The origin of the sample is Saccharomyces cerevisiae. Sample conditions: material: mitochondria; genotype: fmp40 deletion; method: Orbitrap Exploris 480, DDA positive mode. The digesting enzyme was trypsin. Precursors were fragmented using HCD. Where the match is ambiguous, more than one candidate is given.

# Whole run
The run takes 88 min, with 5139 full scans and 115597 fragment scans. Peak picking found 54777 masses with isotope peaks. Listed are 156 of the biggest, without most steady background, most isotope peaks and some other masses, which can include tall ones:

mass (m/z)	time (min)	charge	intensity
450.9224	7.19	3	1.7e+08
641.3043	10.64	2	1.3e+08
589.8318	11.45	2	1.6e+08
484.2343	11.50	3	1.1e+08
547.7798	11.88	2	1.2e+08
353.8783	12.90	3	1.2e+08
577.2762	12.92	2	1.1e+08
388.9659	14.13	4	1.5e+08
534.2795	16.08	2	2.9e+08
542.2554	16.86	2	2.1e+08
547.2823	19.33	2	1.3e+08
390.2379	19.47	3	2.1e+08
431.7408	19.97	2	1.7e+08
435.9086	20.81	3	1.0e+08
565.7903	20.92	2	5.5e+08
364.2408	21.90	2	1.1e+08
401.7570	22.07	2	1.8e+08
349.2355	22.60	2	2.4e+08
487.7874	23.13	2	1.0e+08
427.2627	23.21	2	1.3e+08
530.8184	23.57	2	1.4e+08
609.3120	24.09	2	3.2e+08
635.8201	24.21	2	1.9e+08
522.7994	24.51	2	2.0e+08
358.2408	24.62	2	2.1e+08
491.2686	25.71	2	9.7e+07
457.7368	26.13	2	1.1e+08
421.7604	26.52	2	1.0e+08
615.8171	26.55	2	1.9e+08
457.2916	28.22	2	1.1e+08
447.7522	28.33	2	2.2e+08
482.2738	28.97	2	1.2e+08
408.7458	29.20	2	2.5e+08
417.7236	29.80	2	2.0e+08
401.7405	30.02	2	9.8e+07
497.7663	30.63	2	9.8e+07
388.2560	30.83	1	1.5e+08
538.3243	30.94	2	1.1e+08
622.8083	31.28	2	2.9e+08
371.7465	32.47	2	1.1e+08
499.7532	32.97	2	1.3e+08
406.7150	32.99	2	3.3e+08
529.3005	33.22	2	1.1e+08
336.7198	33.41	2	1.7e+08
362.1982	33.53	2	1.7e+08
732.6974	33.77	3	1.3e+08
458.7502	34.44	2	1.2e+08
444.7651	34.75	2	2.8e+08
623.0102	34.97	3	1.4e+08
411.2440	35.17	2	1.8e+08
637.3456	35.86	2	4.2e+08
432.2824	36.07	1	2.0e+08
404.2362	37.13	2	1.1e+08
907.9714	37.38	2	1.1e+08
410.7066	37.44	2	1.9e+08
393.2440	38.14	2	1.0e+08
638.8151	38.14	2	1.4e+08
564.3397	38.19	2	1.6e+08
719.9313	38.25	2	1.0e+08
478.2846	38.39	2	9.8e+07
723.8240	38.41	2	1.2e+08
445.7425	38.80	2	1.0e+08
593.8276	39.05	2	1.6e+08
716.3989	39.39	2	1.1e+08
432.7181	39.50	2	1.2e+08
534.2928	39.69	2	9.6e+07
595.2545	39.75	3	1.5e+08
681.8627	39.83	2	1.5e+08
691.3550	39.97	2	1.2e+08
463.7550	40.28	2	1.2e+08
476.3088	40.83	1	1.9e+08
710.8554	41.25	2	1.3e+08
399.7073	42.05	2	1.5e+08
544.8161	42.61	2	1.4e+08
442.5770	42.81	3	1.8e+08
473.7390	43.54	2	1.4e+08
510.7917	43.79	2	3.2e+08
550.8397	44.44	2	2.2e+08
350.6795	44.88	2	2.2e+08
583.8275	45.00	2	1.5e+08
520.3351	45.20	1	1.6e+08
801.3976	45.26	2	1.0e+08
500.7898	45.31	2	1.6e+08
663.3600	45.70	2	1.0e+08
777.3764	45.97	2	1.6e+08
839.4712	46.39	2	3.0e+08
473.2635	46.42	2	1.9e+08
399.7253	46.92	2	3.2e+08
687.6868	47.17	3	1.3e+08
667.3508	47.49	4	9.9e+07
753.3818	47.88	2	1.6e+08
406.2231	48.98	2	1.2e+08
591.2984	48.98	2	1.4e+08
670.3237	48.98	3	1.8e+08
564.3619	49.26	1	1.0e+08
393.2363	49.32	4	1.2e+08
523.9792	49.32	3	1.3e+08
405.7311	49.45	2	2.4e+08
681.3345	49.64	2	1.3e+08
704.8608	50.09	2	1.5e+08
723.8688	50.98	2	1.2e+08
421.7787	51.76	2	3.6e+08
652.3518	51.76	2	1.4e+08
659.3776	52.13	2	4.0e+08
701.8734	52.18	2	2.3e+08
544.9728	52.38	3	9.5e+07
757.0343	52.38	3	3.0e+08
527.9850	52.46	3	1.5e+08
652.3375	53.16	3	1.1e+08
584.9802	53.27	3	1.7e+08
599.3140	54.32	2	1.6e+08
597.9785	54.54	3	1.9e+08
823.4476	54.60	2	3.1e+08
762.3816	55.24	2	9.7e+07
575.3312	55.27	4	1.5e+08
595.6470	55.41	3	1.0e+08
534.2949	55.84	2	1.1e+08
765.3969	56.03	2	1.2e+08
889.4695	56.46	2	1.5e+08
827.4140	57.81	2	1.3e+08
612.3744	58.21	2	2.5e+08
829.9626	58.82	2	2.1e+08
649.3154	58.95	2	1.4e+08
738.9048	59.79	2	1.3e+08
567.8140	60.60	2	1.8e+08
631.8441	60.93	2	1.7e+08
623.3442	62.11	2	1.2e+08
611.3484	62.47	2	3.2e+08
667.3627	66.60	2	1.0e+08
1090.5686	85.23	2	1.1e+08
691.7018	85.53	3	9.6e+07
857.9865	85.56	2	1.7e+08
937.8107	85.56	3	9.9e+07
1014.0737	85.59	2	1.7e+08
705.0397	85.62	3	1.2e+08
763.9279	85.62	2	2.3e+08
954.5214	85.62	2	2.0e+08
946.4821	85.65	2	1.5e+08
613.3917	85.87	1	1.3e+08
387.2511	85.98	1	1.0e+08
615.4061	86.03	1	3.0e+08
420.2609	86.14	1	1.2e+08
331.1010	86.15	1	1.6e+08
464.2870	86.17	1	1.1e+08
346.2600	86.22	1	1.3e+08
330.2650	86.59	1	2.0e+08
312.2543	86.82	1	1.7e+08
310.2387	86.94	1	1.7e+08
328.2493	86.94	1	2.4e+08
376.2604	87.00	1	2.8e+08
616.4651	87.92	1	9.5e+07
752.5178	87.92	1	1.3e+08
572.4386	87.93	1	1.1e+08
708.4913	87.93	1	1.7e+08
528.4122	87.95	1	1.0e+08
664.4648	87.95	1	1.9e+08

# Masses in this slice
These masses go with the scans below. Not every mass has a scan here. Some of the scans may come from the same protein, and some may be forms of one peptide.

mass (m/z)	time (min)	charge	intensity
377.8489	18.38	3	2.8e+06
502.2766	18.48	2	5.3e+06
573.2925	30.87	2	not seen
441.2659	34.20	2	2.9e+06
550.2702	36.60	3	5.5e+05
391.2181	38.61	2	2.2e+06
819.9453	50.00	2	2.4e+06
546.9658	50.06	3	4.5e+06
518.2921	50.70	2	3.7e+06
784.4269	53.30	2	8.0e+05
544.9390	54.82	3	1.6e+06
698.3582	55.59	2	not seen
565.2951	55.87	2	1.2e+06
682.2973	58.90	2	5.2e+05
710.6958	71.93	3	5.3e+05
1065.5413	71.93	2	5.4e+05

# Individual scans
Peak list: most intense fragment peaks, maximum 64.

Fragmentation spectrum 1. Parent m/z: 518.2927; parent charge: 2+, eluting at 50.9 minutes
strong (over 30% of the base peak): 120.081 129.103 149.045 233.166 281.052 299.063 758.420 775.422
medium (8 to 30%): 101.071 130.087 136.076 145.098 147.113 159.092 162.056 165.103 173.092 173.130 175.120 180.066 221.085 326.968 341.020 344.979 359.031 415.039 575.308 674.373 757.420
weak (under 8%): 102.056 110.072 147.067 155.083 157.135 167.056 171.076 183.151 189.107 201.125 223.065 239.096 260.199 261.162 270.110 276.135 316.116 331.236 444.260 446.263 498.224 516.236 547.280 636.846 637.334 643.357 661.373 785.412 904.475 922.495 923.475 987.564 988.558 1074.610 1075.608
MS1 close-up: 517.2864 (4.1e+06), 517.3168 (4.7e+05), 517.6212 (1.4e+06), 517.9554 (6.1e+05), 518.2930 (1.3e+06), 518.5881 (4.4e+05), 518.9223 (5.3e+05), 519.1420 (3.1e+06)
Annotation:
* 102.056 = immonium E
* 120.081 = immonium F
* 129.103 = y1-H2O
* 130.087 = y1-NH3
* 147.113 = y1
* 233.166 = a2
* 260.199 = y2
* 261.162 = b2
* 316.116 = internal EDA
* 331.236 = y3
* 446.263 = y4
* 575.308 = y5
* 674.373 = y6
* 757.420 = y7-H2O
* 775.422 = y7
* 904.475 = y8-H2O
* 922.495 = y8
Top hit: LFTVEDAIK
Probability: 99%

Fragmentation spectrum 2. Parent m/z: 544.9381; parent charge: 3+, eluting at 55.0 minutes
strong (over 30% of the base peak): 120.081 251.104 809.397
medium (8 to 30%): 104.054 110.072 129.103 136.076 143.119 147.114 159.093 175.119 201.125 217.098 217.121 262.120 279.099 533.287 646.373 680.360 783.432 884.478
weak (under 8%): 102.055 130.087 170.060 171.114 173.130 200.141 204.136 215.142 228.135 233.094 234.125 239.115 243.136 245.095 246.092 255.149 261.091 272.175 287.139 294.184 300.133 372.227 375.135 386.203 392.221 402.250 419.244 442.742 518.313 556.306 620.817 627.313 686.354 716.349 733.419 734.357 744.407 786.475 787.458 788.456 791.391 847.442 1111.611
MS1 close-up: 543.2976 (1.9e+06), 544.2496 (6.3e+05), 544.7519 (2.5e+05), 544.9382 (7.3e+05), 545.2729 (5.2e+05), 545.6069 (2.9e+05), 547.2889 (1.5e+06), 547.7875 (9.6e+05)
Annotation:
* 102.055 = immonium E
* 104.054 = immonium M
* 110.072 = immonium H
* 120.081 = immonium F
* 175.119 = y1
* 200.141 = internal NI-CO
* 215.142 = internal IT
* 228.135 = internal NI
* 234.125 = a2
* 239.115 = internal TH
* 245.095 = b2-NH3
* 246.092 = internal NM
* 255.149 = y2-NH3
* 261.091 = internal ME
* 262.120 = b2
* 272.175 = y2
* 375.135 = internal NME
* 392.221 = y6 2+
* 419.244 = y3
* 442.742 = y7 2+
* 518.313 = y4
* 556.306 = y9 2+
* 646.373 = y5
* 686.354 = y11 2+
* 734.357 = y12-H2O 2+
* 783.432 = y6
* 884.478 = y7
* 1111.611 = y9
Top hit: FNMENITHQVFPR
Probability: 99%

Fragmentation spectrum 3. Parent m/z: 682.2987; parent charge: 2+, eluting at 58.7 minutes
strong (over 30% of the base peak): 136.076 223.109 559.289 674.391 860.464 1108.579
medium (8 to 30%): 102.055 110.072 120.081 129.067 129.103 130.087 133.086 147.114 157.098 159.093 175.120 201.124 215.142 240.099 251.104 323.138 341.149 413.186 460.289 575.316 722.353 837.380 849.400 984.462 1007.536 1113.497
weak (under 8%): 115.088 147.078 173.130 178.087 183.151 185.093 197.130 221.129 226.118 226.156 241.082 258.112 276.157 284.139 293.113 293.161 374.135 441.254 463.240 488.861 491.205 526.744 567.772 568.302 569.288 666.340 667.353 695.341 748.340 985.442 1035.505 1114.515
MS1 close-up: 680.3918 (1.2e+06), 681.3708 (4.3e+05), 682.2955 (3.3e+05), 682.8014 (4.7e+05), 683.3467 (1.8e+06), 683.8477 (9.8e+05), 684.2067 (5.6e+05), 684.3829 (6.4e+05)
Annotation:
* 102.055 = immonium E
* 120.081 = immonium F
* 129.103 = y1-H2O
* 130.087 = y1-NH3
* 136.076 = immonium Y
* 147.114 = y1
* 159.093 = immonium W
* 223.109 = a2
* 251.104 = b2
* 276.157 = y2
* 413.186 = internal PWE
* 559.289 = y4
* 722.353 = y5
* 837.380 = y6
* 984.462 = y7
* 1113.497 = y8
Top hit: SYEFDYPWEK
Probability: 99%

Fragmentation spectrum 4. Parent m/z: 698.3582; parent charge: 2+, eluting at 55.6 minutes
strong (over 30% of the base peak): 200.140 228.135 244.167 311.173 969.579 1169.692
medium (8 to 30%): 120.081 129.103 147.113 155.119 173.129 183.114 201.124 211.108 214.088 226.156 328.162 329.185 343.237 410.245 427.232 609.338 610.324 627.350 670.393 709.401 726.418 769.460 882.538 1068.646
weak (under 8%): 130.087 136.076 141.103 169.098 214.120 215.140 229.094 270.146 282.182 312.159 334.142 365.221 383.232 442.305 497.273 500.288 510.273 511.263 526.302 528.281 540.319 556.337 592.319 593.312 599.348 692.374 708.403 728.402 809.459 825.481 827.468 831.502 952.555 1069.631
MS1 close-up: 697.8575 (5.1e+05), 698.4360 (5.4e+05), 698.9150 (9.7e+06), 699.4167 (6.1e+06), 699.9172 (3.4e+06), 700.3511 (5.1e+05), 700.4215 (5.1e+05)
Annotation: no assignments
Top hit: no reliable match

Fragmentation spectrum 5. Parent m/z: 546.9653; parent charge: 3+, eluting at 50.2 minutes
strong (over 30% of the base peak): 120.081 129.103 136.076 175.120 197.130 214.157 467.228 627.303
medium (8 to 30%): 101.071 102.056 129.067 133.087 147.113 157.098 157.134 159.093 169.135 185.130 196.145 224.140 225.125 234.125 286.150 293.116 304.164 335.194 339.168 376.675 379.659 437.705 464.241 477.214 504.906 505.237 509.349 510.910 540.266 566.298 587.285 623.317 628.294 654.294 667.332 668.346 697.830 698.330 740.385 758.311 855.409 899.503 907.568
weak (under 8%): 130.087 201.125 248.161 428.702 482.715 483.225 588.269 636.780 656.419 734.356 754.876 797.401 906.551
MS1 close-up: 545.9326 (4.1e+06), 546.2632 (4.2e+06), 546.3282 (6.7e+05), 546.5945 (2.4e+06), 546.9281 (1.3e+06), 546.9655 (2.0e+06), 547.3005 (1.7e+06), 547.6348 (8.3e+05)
Annotation:
* 101.071 = immonium Q
* 102.056 = immonium E
* 120.081 = immonium F
* 129.103 = y1-H2O
* 130.087 = y1-NH3
* 136.076 = immonium Y
* 147.113 = y1
* 157.134 = a2
* 159.093 = y3-H2O 2+
* 185.130 = b2
* 197.130 = b4-NH3 2+
* 248.161 = y2
* 335.194 = y3
* 464.241 = y4
* 509.349 = b5
* 587.285 = internal PVFQD
* 627.303 = y5
* 656.419 = b6
* 740.385 = y6
* 855.409 = y7
* 899.503 = b8
Top hit: ALKPVFQDLYESTK
Probability: 99%

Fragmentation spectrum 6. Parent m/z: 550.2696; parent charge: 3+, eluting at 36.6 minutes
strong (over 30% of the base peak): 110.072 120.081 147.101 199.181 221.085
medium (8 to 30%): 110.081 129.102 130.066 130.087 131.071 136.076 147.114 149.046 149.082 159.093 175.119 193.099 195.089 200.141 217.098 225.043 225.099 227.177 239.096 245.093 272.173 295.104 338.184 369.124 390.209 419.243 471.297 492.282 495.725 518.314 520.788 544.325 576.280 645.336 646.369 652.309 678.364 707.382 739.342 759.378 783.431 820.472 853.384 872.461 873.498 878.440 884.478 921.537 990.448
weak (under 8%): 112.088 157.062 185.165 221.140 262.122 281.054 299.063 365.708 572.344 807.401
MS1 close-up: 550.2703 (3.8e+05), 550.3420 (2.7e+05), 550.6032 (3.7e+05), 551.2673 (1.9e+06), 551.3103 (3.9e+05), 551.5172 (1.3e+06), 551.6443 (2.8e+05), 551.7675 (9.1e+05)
Compared with scan 2, this peptide measures about 15.99 Da heavier. Recurring here: that scan's b2, y1, y2, y3, y4, y5, y6 and y7.
Annotation:
* 110.072 = immonium H
* 112.088 = immonium R-NH3
* 120.081 = immonium F
* 175.119 = y1
* 245.093 = b2-NH3
* 262.122 = b2
* 272.173 = y2
* 419.243 = y3
* 518.314 = y4
* 646.369 = y5
* 783.431 = y6
* 884.478 = y7
Top hit: FNM(ox)ENITHQVFPR
Probability: 99%

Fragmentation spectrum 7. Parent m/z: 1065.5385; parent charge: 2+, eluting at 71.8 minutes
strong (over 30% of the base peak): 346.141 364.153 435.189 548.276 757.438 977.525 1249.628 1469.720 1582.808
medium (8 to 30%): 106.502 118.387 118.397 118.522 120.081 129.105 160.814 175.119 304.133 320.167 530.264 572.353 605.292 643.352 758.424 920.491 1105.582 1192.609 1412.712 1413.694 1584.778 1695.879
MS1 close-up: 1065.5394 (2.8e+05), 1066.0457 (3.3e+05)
Annotation:
* 120.081 = immonium F
* 175.119 = y1
* 346.141 = b3-H2O
* 364.153 = b3
* 435.189 = b4
* 530.264 = b5-H2O
* 548.276 = b5
* 572.353 = y5
* 643.352 = b6-H2O
* 757.438 = y7
* 920.491 = y8
* 977.525 = y9
* 1105.582 = y10
* 1192.609 = y11
* 1249.628 = y12
* 1412.712 = y13
* 1469.720 = y14
* 1582.808 = y15
* 1695.879 = y16
Top hit: DTFALIGYGSQGYGQGLNLR
Probability: 99%

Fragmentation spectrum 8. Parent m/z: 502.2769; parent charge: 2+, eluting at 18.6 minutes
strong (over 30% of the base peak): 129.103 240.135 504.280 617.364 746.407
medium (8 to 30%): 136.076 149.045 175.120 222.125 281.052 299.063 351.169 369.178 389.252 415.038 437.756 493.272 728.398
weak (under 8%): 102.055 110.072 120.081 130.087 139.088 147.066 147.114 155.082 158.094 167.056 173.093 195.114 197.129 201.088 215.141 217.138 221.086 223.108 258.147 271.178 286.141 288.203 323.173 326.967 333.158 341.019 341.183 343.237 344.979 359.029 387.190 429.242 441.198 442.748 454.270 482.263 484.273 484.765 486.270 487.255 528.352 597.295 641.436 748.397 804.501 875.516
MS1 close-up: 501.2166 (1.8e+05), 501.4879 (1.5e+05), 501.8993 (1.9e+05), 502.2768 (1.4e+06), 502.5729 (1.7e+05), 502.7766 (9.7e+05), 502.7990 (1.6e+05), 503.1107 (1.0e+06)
Annotation:
* 102.055 = a1
* 158.094 = y1-NH3
* 175.120 = y1
* 197.129 = internal TI-H2O
* 215.141 = internal TI
* 240.135 = b2-H2O
* 258.147 = b2
* 271.178 = y2-NH3
* 288.203 = y2
* 369.178 = b3-H2O
* 387.190 = b3
* 389.252 = y3
* 429.242 = y7-NH3 2+
* 437.756 = y7 2+
* 482.263 = b4-H2O
* 486.270 = y4-H2O
* 487.255 = y4-NH3
* 493.272 = p-H2O 2+
* 504.280 = y4
* 597.295 = b5-H2O
* 617.364 = y5
* 728.398 = y6-H2O
* 746.407 = y6
Top hit: EKELDTIR
Probability: 99%

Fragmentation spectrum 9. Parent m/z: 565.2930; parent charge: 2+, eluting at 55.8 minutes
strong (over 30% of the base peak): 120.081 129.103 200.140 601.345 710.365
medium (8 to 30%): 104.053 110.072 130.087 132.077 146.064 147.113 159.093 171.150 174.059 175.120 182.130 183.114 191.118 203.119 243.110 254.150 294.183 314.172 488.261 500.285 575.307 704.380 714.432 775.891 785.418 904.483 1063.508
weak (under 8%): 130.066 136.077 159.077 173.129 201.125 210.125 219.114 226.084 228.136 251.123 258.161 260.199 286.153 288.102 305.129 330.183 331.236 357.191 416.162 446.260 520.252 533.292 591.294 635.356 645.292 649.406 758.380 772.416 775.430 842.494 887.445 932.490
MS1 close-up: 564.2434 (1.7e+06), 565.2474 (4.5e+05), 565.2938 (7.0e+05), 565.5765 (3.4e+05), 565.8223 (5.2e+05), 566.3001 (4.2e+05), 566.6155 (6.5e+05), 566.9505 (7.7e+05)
Annotation:
* 104.053 = immonium M
* 146.064 = a1
* 174.059 = b1
* 175.120 = y1
* 286.153 = y2-NH3
* 288.102 = b2
* 357.191 = y3-NH3
* 416.162 = b3
* 488.261 = y4
* 601.345 = y5
* 714.432 = y6
* 842.494 = y7
Top hit: (ac)-MNQILNAQR
Probability: 99%

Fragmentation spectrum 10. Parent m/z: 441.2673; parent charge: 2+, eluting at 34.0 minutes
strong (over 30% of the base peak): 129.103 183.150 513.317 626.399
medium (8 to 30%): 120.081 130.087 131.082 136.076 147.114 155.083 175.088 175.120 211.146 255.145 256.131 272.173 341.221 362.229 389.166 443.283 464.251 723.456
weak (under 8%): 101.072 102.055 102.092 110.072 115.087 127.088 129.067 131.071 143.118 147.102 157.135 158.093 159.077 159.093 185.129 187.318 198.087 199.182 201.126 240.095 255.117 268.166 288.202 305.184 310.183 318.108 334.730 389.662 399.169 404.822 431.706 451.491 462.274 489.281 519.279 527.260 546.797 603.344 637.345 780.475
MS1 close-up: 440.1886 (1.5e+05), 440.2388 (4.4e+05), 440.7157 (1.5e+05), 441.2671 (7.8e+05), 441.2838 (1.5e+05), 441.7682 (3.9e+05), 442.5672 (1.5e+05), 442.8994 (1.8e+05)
Annotation:
* 101.072 = internal AG-CO
* 127.088 = internal GP-CO
* 129.067 = internal AG
* 131.082 = a2
* 155.083 = internal GP
* 157.135 = internal LA-CO
* 158.093 = y1-NH3
* 159.077 = b2
* 175.120 = y1
* 183.150 = internal PL-CO
* 185.129 = internal LA
* 211.146 = internal PL
* 255.145 = y2-NH3
* 256.131 = b3
* 268.166 = internal GPL
* 272.173 = y2
* 362.229 = y7 2+
* 513.317 = y5
* 626.399 = y6
* 723.456 = y7
* 780.475 = y8
Top hit: TGPLAGLPR
Probability: 99%

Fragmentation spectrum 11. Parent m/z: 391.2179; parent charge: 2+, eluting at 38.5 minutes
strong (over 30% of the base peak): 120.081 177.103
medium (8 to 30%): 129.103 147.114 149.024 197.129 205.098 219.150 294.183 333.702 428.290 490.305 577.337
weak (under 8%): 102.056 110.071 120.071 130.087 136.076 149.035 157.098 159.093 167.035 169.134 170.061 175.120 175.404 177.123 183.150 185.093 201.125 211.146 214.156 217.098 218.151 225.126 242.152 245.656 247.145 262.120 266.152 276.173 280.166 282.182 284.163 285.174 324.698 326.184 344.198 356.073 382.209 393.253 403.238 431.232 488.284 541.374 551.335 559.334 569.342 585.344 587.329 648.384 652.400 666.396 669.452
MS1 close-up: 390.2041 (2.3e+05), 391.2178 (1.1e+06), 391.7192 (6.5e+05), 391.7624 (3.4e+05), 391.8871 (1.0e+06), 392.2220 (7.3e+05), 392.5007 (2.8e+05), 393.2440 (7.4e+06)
Annotation:
* 120.081 = immonium F
* 129.103 = y1-H2O
* 130.087 = y1-NH3
* 147.114 = y1
* 157.098 = internal SP-CO
* 169.134 = internal PV-CO
* 177.103 = a2
* 185.093 = internal SP
* 197.129 = internal PV
* 205.098 = b2
* 219.150 = internal VF-CO
* 245.656 = y4 2+
* 247.145 = internal VF
* 266.152 = internal SPV-H2O
* 276.173 = y2-H2O
* 280.166 = y5-H2O 2+
* 284.163 = internal SPV
* 294.183 = y2
* 344.198 = internal PVF
* 382.209 = p-H2O 2+
* 393.253 = y3
* 431.232 = internal FSPV
* 490.305 = y4
* 577.337 = y5
Top hit: GFSPVFK
Probability: 98%

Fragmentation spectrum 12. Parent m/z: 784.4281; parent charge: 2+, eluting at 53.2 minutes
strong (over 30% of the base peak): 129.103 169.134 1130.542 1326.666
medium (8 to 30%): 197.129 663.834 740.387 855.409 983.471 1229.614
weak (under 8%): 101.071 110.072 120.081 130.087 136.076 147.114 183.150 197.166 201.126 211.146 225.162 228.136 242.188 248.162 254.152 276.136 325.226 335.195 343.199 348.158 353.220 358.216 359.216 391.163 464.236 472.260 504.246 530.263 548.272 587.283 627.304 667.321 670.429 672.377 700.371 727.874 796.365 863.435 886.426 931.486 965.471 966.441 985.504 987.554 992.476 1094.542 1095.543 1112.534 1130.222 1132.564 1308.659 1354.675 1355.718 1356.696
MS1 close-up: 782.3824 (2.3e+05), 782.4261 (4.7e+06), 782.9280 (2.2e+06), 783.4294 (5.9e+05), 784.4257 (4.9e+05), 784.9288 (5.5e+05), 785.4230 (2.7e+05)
Compared with scan 5, the neutral mass is about 71.03 Da lighter. Shared peaks include scan 5's y1, y2, y3, y4, y5, y6 and y7.
Annotation:
* 101.071 = immonium Q
* 120.081 = immonium F
* 129.103 = y1-H2O
* 130.087 = y1-NH3
* 136.076 = immonium Y
* 147.114 = y1
* 169.134 = internal PV-CO
* 197.129 = internal PV
* 225.162 = b2-NH3
* 242.188 = b2
* 248.162 = y2
* 276.136 = internal FQ
* 325.226 = internal KPV
* 335.195 = y3
* 391.163 = internal FQD
* 464.236 = y4
* 472.260 = internal PVFQ
* 504.246 = internal FQDL
* 587.283 = internal PVFQD
* 627.304 = y5
* 663.834 = y11 2+
* 700.371 = internal PVFQDL
* 740.387 = y6
* 855.409 = y7
* 965.471 = y8-H2O
* 966.441 = y8-NH3
* 983.471 = y8
* 1112.534 = y9-H2O
* 1130.542 = y9
* 1229.614 = y10
* 1308.659 = y11-H2O
* 1326.666 = y11
Top hit: LKPVFQDLYESTK
Probability: 99%

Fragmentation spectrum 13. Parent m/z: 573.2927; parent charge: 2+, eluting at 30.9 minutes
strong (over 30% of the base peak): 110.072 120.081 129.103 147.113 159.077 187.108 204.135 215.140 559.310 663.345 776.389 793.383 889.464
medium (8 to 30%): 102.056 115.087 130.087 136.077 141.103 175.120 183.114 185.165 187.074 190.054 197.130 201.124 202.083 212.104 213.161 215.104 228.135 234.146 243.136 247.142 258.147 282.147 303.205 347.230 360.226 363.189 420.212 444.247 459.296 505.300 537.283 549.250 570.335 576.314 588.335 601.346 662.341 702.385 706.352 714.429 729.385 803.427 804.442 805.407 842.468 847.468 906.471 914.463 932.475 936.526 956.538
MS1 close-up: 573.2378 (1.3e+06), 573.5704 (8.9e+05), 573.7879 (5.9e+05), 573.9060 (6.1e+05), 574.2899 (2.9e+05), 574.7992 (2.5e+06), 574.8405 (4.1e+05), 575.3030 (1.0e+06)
Compared with scan 9, this peptide measures about 16.00 Da heavier. The peaks in common include that scan's y1, y5 and y6. Moved by the same mass: that scan's b1 to 190.054.
Annotation:
* 175.120 = y1
* 190.054 = b1
* 601.346 = y5
* 714.429 = y6
* 956.538 = y8
Top hit: (ac)-M(ox)NQILNAQR
Probability: 90%

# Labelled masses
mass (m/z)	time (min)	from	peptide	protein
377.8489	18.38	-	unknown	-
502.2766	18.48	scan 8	EKELDTIR	ILV5
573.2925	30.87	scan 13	(ac)-M(ox)NQILNAQR	PXP2
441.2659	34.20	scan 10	TGPLAGLPR	PXP2
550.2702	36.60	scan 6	FNM(ox)ENITHQVFPR	CBP2
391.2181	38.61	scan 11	GFSPVFK	ILV5
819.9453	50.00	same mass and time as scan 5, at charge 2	ALKPVFQDLYESTK	ILV5
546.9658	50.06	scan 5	ALKPVFQDLYESTK	ILV5
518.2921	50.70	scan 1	LFTVEDAIK	ILV5
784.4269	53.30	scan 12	LKPVFQDLYESTK	ILV5
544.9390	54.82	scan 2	FNMENITHQVFPR	CBP2
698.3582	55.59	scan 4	unknown	-
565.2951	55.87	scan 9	(ac)-MNQILNAQR	PXP2
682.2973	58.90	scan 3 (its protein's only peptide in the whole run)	SYEFDYPWEK	UPS3 (rests on one peptide)
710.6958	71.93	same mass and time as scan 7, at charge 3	DTFALIGYGSQGYGQGLNLR	ILV5
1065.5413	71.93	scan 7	DTFALIGYGSQGYGQGLNLR	ILV5

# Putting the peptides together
- Scans 1, 5, 7, 8, 11 and 12: 6 peptides of Ketol-acid reductoisomerase, mitochondrial (ILV5, P06168). These scans cover residues 78-97, 128-136, 172-178, 334-347 and 369-376 of its 395 residues.
- Scans 9, 10 and 13: 2 peptides of Peroxisomal protein 2 (PXP2, P47148). These scans cover residues 1-9 and 107-115 of its 283 residues.